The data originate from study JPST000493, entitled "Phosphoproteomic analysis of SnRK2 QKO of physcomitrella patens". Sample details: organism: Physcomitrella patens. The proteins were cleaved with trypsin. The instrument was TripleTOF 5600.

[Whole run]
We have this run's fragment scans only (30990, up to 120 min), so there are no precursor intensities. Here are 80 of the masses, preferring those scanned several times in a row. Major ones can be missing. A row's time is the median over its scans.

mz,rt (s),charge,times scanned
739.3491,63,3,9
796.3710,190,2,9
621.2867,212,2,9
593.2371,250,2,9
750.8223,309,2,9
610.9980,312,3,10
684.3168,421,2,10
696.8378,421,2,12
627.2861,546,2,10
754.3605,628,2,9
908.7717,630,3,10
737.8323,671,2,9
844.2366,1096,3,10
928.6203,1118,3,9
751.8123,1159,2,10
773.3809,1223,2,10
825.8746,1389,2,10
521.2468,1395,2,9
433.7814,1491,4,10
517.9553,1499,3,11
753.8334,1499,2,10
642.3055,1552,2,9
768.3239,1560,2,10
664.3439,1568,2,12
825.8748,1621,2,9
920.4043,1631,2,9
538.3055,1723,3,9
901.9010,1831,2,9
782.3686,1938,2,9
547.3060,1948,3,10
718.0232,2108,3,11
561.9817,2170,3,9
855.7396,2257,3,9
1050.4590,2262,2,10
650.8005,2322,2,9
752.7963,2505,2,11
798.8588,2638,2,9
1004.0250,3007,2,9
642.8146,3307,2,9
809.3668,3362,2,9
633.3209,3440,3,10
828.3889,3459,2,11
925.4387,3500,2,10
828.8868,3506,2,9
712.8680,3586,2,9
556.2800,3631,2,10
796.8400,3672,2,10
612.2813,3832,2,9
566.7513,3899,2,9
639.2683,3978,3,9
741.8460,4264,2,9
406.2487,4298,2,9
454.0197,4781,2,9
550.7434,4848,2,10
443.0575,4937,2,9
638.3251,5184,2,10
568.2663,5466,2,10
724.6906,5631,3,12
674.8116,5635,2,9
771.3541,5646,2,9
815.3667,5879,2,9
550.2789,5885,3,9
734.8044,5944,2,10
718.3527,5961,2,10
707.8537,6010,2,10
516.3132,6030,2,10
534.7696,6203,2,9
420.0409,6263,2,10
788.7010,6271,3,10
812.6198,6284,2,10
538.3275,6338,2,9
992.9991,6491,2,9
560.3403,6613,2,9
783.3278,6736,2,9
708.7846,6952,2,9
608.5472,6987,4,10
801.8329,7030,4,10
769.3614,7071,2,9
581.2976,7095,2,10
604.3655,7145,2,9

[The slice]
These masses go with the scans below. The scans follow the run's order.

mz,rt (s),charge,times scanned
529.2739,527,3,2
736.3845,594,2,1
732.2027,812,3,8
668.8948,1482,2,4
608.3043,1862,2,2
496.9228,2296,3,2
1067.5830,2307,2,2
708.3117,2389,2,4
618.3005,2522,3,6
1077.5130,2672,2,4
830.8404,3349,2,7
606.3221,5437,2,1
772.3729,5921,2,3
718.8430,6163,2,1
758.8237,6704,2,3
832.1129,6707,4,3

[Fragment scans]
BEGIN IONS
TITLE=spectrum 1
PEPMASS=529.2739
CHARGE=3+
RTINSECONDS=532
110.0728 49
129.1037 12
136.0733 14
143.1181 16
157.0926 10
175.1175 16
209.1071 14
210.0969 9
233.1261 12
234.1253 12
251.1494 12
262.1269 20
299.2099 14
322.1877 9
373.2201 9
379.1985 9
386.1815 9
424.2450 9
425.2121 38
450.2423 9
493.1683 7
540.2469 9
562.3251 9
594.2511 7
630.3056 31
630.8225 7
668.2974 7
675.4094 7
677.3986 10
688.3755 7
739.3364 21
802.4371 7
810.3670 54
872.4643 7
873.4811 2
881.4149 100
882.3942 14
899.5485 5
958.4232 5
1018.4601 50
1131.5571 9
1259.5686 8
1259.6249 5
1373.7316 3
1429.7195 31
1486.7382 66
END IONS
Explained peaks: 175.1175 [y1], 425.2121 [y3], 540.2469 [y4], 668.2974 [y5], 739.3364 [y6], 810.3670 [y7], 881.4149 [y8], 1018.4601 [y9], 1131.5571 [y10], 1259.6249 [y12], 630.3056 [y12²⁺], 1429.7195 [y14], 1486.7382 [y15], 424.2450 [b10²⁺], 129.1037 [a2], 251.1494 [int. LH], 322.1877 [int. ALH], 110.0728 [Imm-H], 136.0733 [Imm-Y]
Rank 1: VGGIGALHAAAQDSYR
Est. probability: 99%

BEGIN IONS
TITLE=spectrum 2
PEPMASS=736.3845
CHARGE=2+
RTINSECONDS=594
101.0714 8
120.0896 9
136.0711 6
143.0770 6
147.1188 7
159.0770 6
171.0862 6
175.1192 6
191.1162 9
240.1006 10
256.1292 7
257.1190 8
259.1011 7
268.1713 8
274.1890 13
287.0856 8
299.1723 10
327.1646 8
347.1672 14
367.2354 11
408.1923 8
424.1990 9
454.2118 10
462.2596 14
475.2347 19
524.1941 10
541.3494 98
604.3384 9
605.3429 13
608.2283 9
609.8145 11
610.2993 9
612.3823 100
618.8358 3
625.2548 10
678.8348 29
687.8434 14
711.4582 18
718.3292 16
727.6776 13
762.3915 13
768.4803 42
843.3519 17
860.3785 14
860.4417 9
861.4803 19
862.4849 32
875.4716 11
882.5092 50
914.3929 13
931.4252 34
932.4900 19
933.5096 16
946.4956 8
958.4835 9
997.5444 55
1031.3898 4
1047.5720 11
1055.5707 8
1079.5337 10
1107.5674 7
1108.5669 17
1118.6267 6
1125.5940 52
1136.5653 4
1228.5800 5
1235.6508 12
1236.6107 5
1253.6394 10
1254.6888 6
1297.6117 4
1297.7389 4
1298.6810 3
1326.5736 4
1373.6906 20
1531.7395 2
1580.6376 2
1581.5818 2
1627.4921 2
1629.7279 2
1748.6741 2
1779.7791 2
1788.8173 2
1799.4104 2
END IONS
Explained peaks: 175.1192 [y1], 274.1890 [y2], 541.3494 [y5], 612.3823 [y6], 711.4582 [y7], 768.4803 [y8], 882.5092 [y9], 997.5444 [y10], 1125.5940 [y11], 1253.6394 [y12], 347.1672 [b3], 475.2347 [b4], 860.3785 [b8], 931.4252 [b9], 1108.5669 [y11-NH3], 1235.6508 [y12-H2O], 1236.6107 [y12-NH3], 843.3519 [b8-NH3], 914.3929 [b9-NH3], 191.1162 [a2], 367.2354 [int. PGLV], 101.0714 [Imm-Q]
Rank 1: AFQQDNGVAPGLVR
Est. probability: 99%

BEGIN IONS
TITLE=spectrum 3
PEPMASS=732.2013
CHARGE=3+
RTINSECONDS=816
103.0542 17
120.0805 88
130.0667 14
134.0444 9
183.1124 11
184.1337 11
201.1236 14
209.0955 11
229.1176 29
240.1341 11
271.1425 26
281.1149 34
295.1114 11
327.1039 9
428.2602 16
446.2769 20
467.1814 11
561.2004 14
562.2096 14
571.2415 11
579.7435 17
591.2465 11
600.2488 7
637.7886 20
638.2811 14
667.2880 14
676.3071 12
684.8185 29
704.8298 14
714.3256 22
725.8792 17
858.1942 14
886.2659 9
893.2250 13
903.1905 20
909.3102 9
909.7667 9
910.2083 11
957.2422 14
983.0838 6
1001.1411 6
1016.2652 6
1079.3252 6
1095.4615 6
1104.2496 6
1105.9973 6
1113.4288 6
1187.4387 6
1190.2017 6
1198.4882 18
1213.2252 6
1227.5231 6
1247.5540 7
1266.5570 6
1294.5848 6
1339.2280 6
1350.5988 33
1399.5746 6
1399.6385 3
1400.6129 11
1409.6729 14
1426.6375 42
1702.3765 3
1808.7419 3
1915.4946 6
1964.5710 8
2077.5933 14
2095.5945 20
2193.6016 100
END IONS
Explained peaks: -
Rank 1: none found

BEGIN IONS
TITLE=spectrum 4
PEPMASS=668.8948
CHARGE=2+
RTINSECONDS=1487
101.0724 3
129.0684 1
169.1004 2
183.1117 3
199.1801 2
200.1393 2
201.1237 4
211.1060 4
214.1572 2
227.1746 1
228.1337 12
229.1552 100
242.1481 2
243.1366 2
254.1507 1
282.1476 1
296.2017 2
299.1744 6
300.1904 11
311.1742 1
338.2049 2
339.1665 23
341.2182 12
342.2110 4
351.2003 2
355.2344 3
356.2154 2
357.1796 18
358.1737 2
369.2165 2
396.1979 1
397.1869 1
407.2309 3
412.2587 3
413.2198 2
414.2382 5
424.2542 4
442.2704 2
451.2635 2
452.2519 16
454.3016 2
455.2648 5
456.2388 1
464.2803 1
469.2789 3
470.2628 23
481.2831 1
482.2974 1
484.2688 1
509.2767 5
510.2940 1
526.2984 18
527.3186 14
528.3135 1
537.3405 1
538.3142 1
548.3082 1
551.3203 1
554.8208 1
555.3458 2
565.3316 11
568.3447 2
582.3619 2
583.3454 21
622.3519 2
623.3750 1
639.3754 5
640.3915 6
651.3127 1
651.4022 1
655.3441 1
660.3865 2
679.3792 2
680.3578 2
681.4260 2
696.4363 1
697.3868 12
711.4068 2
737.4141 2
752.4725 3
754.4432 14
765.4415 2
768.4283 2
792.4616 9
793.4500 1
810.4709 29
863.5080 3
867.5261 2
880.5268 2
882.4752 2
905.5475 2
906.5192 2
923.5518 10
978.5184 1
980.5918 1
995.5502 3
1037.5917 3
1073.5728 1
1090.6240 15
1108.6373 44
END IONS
Explained peaks: 810.4709 [y7], 923.5518 [y8], 242.1481 [b2], 414.2382 [b4], 527.3186 [b5], 792.4616 [y7-H2O], 793.4500 [y7-NH3], 905.5475 [y8-H2O], 906.5192 [y8-NH3], 510.2940 [b5-NH3], 101.0724 [a1], 214.1572 [a2], 660.3865 [prec-NH3²⁺]
Rank 1: QITALSSYVVKK
Est. probability: 85%
Other possibilities: other, probability 15%

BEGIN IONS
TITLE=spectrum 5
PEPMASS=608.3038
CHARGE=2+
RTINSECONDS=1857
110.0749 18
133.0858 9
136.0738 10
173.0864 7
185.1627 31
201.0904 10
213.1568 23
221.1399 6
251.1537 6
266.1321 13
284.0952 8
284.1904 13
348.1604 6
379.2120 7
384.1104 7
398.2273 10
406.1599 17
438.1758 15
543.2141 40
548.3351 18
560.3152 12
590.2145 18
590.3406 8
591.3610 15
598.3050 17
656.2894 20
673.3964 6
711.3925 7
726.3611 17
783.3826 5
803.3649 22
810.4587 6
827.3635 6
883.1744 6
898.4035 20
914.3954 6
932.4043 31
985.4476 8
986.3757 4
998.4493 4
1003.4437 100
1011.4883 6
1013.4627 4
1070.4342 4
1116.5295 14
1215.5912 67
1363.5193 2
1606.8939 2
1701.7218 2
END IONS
Explained peaks: 406.1599 [y4], 543.2141 [y5], 656.2894 [y6], 803.3649 [y7], 932.4043 [y8], 1003.4437 [y9], 1116.5295 [y10], 213.1568 [b2], 560.3152 [b5], 673.3964 [b6], 810.4587 [b7], 914.3954 [y8-H2O], 985.4476 [y9-H2O], 185.1627 [a2], 1215.5912 [prec]
Rank 1: VLAEFLHQGDS
Est. probability: 99%

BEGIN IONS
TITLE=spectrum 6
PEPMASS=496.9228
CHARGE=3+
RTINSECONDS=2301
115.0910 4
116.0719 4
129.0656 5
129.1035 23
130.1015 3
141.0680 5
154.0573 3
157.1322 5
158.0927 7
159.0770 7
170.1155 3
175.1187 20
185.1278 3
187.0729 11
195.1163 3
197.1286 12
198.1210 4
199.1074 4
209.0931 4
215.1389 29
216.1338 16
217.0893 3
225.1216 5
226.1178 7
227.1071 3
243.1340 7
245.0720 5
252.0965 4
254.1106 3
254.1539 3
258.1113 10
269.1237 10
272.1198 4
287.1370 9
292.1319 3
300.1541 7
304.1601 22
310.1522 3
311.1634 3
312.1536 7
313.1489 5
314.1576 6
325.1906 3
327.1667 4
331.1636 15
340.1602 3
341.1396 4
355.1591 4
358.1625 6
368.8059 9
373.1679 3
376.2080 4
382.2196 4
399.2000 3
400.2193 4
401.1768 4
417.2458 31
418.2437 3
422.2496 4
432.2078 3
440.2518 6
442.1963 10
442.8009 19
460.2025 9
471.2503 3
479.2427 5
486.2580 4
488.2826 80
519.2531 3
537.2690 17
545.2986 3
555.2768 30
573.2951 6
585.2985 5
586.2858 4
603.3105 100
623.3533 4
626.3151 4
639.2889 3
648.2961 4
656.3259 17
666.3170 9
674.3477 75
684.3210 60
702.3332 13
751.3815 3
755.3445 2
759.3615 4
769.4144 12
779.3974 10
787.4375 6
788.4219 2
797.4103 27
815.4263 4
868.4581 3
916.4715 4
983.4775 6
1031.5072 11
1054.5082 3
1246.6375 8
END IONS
Explained peaks: 175.1187 [y1], 304.1601 [y2], 417.2458 [y3], 488.2826 [y4], 603.3105 [y5], 674.3477 [y6], 787.4375 [y7], 916.4715 [y8], 1031.5072 [y9], 1246.6375 [y11], 243.1340 [b2], 573.2951 [b5], 702.3332 [b6], 815.4263 [b7], 158.0927 [y1-NH3], 287.1370 [y2-NH3], 400.2193 [y3-NH3], 471.2503 [y4-NH3], 585.2985 [y5-H2O], 586.2858 [y5-NH3], 656.3259 [y6-H2O], 769.4144 [y7-H2O], 225.1216 [b2-H2O], 312.1536 [b3-H2O], 440.2518 [b4-H2O], 555.2768 [b5-H2O], 684.3210 [b6-H2O], 797.4103 [b7-H2O], 399.2000 [b7-H2O²⁺], 868.4581 [b8-H2O], 983.4775 [b9-H2O], 1054.5082 [b10-H2O], 215.1389 [a2], 157.1322 [int. IA-CO], 159.0770 [int. AD-CO], 185.1278 [int. IA], 187.0729 [int. AD], 216.1338 [int. SK], 258.1113 [int. ADA], 300.1541 [int. IAD], 313.1489 [int. SKD-H2O], 331.1636 [int. SKD], 358.1625 [int. DEI], 460.2025 [int. SKDE], 486.2580 [int. KDEI]
Rank 1: EISKDEIADALER
Est. probability: 99%

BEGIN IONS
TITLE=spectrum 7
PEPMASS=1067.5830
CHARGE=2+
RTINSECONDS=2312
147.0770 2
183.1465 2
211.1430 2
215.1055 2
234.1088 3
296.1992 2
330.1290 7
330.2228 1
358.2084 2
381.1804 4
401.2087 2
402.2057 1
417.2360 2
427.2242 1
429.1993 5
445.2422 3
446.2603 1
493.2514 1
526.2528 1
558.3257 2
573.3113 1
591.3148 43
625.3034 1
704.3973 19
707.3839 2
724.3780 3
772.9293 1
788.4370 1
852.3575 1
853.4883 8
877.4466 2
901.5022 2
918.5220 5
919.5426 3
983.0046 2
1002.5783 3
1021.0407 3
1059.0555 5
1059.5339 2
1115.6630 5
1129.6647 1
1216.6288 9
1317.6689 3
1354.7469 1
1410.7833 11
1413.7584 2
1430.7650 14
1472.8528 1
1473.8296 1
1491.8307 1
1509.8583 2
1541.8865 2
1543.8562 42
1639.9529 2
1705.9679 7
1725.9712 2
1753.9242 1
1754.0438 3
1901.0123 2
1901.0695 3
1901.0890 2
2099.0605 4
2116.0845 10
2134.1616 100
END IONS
Explained peaks: 147.0770 [y1], 234.1088 [y2], 381.1804 [y3], 591.3148 [y5], 704.3973 [y6], 918.5220 [y8], 1410.7833 [y14], 1509.8583 [y15], 1705.9679 [y17], 853.4883 [y17²⁺], 215.1055 [b2], 330.1290 [b3], 429.1993 [b4], 526.2528 [b5], 724.3780 [b7], 1216.6288 [b13], 1317.6689 [b14], 1430.7650 [b15], 1543.8562 [b16], 1901.0695 [b19], 573.3113 [y5-H2O], 901.5022 [y8-NH3], 1491.8307 [y15-H2O], 1059.0555 [prec-NH3²⁺], 2134.1616 [prec], 211.1430 [int. LP], 296.1992 [int. VPV], 445.2422 [int. PLFS]
Rank 1: DVDVPVVGGHAGITILPLFSQ
Est. probability: 99%

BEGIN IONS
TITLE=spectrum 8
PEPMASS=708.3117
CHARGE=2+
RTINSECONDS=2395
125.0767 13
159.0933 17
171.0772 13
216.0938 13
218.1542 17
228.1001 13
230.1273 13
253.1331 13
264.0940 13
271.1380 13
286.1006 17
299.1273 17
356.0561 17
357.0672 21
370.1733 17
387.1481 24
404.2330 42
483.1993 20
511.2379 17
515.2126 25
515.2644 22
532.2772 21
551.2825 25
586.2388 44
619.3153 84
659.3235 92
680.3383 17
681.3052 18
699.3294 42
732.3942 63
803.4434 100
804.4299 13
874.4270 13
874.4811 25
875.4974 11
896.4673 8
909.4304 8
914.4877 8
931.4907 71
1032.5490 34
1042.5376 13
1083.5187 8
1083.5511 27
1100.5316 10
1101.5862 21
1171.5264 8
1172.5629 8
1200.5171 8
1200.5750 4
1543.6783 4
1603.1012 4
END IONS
Explained peaks: 218.1542 [y2], 404.2330 [y3], 532.2772 [y4], 619.3153 [y5], 732.3942 [y6], 803.4434 [y7], 874.4811 [y8], 931.4907 [y9], 1032.5490 [y10], 515.2644 [y4-NH3], 914.4877 [y9-NH3], 1101.5862 [y11-H3PO4], 551.2825 [y11-H3PO4²⁺], 286.1006 [b3-H3PO4], 387.1481 [b4-H3PO4], 515.2126 [b6-H3PO4], 586.2388 [b7-H3PO4], 699.3294 [b8-H3PO4], 1171.5264 [b12-H3PO4], 659.3235 [prec-H3PO4²⁺], 159.0933 [Imm-W]
Rank 1: SES(+79.97)TGAALSQWAK
Est. probability: 55%
Other possibilities: S(+79.97)ESTGAALSQWAK, probability 45%
The fragments leave the site open.

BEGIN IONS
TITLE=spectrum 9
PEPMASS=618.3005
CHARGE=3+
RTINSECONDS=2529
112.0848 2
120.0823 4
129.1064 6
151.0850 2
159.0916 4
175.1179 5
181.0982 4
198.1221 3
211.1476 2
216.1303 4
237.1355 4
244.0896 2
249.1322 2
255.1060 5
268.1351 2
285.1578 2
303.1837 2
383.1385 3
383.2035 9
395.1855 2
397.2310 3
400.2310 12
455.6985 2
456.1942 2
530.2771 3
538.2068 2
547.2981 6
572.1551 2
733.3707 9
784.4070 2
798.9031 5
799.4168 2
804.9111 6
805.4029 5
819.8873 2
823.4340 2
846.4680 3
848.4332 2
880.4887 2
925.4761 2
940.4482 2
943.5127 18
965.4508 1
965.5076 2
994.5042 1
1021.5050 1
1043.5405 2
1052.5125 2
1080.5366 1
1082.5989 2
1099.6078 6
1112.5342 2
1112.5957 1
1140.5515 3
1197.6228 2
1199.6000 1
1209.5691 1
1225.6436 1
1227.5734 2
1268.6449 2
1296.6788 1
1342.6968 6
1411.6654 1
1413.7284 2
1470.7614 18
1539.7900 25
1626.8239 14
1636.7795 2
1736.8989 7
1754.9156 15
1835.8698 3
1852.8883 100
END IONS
Explained peaks: 175.1179 [y1], 400.2310 [y4], 547.2981 [y5], 733.3707 [y6], 846.4680 [y7], 943.5127 [y8], 1099.6078 [y9], 1342.6968 [y12], 1413.7284 [y13], 1470.7614 [y14], 216.1303 [b2], 383.1385 [b3], 455.6985 [b9²⁺], 383.2035 [y4-NH3], 530.2771 [y5-NH3], 1082.5989 [y9-NH3], 1197.6228 [y10-NH3], 1268.6449 [y11-NH3], 1539.7900 [y15-H3PO4], 1626.8239 [y16-H3PO4], 198.1221 [b2-H2O], 285.1578 [b3-H3PO4], 1852.8883 [prec], 120.0823 [Imm-F], 159.0916 [Imm-W]
Rank 1: KSS(+79.97)GAGADRPLWFPGAR
Est. probability: 70%
Other possibilities: KS(+79.97)SGAGADRPLWFPGAR, probability 30%
The fragments leave the site open.

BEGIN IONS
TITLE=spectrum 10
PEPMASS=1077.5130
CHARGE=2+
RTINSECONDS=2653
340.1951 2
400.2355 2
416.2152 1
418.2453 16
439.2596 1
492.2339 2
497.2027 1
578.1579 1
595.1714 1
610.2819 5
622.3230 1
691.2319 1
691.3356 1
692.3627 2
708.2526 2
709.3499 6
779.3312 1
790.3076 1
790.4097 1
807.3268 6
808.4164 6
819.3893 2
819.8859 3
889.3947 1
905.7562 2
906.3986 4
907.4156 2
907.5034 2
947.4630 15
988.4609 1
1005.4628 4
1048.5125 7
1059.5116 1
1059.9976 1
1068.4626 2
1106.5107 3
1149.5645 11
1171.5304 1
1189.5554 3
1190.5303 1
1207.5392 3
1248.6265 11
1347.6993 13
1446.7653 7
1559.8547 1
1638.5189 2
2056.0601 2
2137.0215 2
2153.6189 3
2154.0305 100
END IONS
Explained peaks: 492.2339 [y4], 947.4630 [y9], 1048.5125 [y10], 1149.5645 [y11], 1248.6265 [y12], 1347.6993 [y13], 1446.7653 [y14], 1559.8547 [y15], 595.1714 [b5], 708.2526 [b6], 807.3268 [b7], 906.3986 [b8], 1005.4628 [b9], 1106.5107 [b10], 1207.5392 [b11], 497.2027 [b5-H3PO4], 578.1579 [b5-NH3], 610.2819 [b6-H3PO4], 691.2319 [b6-NH3], 709.3499 [b7-H3PO4], 790.3076 [b7-NH3], 808.4164 [b8-H3PO4], 907.5034 [b9-H3PO4], 1189.5554 [b11-H2O], 1190.5303 [b11-NH3], 779.3312 [a7]
Rank 1: SNS(+79.97)PELVVVTTPGTTVSEEK
Est. probability: 55%
Other possibilities: S(+79.97)NSPELVVVTTPGTTVSEEK, probability 30%
The fragments leave the site open.

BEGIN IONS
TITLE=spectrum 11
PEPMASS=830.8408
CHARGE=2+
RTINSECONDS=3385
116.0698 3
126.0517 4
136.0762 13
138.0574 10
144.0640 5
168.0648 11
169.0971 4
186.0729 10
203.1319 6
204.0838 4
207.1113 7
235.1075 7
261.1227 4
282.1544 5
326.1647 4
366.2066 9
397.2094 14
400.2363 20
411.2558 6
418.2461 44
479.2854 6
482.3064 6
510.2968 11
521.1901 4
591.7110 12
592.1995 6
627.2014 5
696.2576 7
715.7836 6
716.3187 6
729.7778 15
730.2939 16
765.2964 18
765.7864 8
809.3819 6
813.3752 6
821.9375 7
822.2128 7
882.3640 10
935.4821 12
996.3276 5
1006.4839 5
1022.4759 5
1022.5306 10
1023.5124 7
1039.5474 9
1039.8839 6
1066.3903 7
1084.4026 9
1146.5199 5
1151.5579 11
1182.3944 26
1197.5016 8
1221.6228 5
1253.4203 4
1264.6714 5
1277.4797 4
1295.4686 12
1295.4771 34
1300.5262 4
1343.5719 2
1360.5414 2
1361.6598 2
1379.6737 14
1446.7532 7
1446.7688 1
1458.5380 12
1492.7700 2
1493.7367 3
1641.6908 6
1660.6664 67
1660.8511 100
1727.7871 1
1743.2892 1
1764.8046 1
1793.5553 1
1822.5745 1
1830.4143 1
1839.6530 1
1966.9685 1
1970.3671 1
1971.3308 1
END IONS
Explained peaks: 366.2066 [y3], 479.2854 [y4], 1300.5262 [y11], 996.3276 [b9], 1182.3944 [b11], 591.7110 [b11²⁺], 1295.4771 [b12], 1458.5380 [b13], 729.7778 [b13²⁺], 765.2964 [b14²⁺], 696.2576 [b7-H3PO4], 1084.4026 [b11-H3PO4], 1197.5016 [b12-H3PO4], 1277.4797 [b12-H2O], 1360.5414 [b13-H3PO4], 716.3187 [b14-H3PO4²⁺], 1660.6664 [prec], 136.0762 [Imm-Y]
Rank 1: SDSAS(+79.97)HETTADLYAL
Est. probability: 45%
Other possibilities: S(+79.97)DSASHETTADLYAL, probability 20%; SDS(+79.97)ASHETTADLYAL, probability 15%; SDSASHET(+79.97)TADLYAL, probability 10%
The fragments leave the site open.

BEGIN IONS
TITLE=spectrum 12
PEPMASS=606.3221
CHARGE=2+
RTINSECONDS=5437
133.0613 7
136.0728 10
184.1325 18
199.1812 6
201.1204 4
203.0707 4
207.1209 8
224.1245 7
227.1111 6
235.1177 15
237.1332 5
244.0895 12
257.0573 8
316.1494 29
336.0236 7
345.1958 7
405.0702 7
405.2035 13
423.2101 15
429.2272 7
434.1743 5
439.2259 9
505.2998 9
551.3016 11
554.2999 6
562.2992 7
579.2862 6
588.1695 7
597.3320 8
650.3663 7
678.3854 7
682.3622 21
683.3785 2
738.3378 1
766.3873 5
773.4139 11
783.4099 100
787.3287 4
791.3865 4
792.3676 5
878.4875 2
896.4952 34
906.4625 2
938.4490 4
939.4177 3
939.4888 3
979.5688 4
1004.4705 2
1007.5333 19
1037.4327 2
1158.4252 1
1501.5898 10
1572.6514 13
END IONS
Explained peaks: 439.2259 [y4], 682.3622 [y6], 783.4099 [y7], 896.4952 [y8], 316.1494 [b3], 773.4139 [b7], 1007.5333 [b9], 766.3873 [y7-NH3], 878.4875 [y8-H2O], 235.1177 [int. PH], 237.1332 [int. HV]
Rank 1: SDLITSRPHVS
Est. probability: 99%

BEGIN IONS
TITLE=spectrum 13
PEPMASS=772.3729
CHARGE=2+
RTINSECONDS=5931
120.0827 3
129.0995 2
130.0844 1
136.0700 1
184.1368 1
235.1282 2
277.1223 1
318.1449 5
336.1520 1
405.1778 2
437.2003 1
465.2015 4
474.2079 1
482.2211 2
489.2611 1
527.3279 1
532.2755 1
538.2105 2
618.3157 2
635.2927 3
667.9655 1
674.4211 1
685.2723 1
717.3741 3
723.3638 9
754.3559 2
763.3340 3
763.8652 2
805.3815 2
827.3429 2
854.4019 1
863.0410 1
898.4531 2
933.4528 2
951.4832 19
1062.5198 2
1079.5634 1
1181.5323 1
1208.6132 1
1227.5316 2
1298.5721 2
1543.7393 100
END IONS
Explained peaks: 489.2611 [y5], 618.3157 [y6], 717.3741 [y7], 951.4832 [y9], 1079.5634 [y10], 1208.6132 [y11], 336.1520 [b3], 465.2015 [b4], 1227.5316 [b11], 1298.5721 [b12], 130.0844 [y1-NH3], 1062.5198 [y10-NH3], 318.1449 [b3-H2O], 405.1778 [b7-H2O²⁺], 763.8652 [prec-NH3²⁺], 1543.7393 [prec], 120.0827 [Imm-F]
Rank 1: STFEQPHVEGDAVK
Est. probability: 99%

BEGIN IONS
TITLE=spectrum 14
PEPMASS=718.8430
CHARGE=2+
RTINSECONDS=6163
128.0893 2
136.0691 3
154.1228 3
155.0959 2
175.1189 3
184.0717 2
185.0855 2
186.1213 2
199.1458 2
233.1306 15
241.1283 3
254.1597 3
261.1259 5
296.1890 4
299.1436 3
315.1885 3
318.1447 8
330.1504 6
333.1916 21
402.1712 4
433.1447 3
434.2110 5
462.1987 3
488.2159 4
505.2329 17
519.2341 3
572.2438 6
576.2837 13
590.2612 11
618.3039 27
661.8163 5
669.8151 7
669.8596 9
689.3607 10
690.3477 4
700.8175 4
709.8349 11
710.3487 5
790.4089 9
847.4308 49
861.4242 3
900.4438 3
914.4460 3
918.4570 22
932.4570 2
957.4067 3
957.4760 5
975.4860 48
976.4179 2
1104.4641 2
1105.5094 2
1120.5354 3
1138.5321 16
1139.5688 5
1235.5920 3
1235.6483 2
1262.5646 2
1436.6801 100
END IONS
Explained peaks: 175.1189 [y1], 333.1916 [y3], 505.2329 [y5], 576.2837 [y6], 689.3607 [y7], 790.4089 [y8], 847.4308 [y9], 918.4570 [y10], 975.4860 [y11], 1138.5321 [y12], 1235.5920 [y13], 618.3039 [y13²⁺], 661.8163 [y14²⁺], 462.1987 [b5], 590.2612 [b7], 861.4242 [b10], 932.4570 [b11], 1262.5646 [b15], 488.2159 [y5-NH3], 900.4438 [y10-H2O], 957.4760 [y11-H2O], 1120.5354 [y12-H2O], 184.0717 [b3-H2O], 572.2438 [b7-H2O], 914.4460 [b11-H2O], 709.8349 [prec-H2O²⁺], 1436.6801 [prec], 233.1306 [int. PY-CO], 261.1259 [int. PY], 318.1447 [int. PYG]
Rank 1: GGSPYGAGTLAGDGTR
Est. probability: 99%

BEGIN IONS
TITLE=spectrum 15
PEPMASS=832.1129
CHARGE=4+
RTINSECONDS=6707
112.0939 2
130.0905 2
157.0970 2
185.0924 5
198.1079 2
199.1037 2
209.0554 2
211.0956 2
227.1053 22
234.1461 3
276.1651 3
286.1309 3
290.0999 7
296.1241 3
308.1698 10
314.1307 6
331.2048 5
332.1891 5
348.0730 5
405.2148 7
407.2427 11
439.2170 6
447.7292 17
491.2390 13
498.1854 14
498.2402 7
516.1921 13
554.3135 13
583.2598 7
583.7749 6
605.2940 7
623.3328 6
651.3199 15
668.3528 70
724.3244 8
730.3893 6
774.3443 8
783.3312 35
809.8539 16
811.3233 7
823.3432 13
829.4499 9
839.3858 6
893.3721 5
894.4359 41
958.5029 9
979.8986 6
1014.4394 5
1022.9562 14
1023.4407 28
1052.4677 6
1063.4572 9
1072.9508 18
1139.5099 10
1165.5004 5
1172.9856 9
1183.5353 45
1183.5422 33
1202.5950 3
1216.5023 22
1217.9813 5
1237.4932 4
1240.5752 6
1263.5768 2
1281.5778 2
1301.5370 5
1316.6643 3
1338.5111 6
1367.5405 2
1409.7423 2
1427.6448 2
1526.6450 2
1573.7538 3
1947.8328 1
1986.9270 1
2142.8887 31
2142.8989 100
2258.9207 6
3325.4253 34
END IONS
Explained peaks: 234.1461 [y2], 979.8986 [y17²⁺], 1023.4407 [y18²⁺], 2142.8887 [y19], 1172.9856 [y21²⁺], 1216.5023 [y22²⁺], 811.3233 [y22³⁺], 308.1698 [b3], 407.2427 [b4], 554.3135 [b5], 668.3528 [b6], 894.4359 [b8], 447.7292 [b8²⁺], 491.2390 [b9²⁺], 1183.5353 [b11], 157.0970 [y3-H2O²⁺], 730.3893 [y7-H3PO4], 829.4499 [y8-H3PO4], 958.5029 [y9-H3PO4], 1947.8328 [y18-H3PO4], 1022.9562 [y19-H3PO4²⁺], 1063.4572 [y19-NH3²⁺], 651.3199 [b6-NH3], 439.2170 [b8-NH3²⁺], 583.2598 [b11-H2O²⁺], 1263.5768 [b12-NH3], 3325.4253 [prec], 185.0924 [int. PS], 227.1053 [int. PE], 290.0999 [int. SSD], 516.1921 [int. PESSD]
Rank 1: AVHVFNPESSDPSSSNQQNEDEVSSRS(+79.97)PSK
Est. probability: 60%
Other possibilities: AVHVFNPESSDPSSSNQQNEDEVS(+79.97)SRSPSK, probability 15%; AVHVFNPESSDPSSSNQQNEDEVSS(+79.97)RSPSK, probability 15%
The fragments leave the site open.

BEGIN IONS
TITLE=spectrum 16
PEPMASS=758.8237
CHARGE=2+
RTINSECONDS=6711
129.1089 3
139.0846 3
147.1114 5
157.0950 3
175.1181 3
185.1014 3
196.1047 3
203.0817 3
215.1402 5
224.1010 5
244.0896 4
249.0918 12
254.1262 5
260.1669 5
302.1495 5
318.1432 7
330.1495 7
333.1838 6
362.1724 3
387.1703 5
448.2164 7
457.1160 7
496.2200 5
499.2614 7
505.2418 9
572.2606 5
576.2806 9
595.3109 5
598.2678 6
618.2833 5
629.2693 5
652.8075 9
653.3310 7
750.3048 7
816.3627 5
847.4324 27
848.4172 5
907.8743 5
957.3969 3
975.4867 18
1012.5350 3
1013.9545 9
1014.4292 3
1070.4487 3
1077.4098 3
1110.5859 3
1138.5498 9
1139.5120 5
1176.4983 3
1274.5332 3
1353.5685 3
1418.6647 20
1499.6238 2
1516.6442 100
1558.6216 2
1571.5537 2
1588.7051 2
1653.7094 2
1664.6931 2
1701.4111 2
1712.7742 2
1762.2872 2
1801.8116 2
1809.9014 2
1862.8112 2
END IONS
Relative to scan 14, this peptide measures about 79.96 Da heavier. Recurring here: that scan's y1, y3, y5, y6, y9, y11 and y12.
Explained peaks: 175.1181 [y1], 333.1838 [y3], 448.2164 [y4], 505.2418 [y5], 576.2806 [y6], 847.4324 [y9], 975.4867 [y11], 1138.5498 [y12], 652.8075 [y14-H3PO4²⁺], 629.2693 [b8-H3PO4], 750.3048 [prec-NH3²⁺], 1516.6442 [prec], 318.1432 [int. PYG]
Rank 1: GGS(+79.97)PYGAGTLAGDGTR
Est. probability: 99%

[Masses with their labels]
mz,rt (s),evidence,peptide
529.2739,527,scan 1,VGGIGALHAAAQDSYR
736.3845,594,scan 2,AFQQDNGVAPGLVR
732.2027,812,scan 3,not assigned
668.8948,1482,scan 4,QITALSSYVVKK
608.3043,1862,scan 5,VLAEFLHQGDS
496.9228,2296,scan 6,EISKDEIADALER
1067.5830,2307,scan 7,DVDVPVVGGHAGITILPLFSQ
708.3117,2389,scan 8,SES(+79.97)TGAALSQWAK (site uncertain)
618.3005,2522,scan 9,KSS(+79.97)GAGADRPLWFPGAR (site uncertain)
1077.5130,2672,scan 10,SNS(+79.97)PELVVVTTPGTTVSEEK (site uncertain)
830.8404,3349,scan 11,SDSAS(+79.97)HETTADLYAL (site uncertain)
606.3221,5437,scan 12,SDLITSRPHVS
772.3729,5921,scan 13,STFEQPHVEGDAVK
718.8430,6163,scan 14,GGSPYGAGTLAGDGTR
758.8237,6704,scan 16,GGS(+79.97)PYGAGTLAGDGTR
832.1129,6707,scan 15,AVHVFNPESSDPSSSNQQNEDEVSSRS(+79.97)PSK (site uncertain)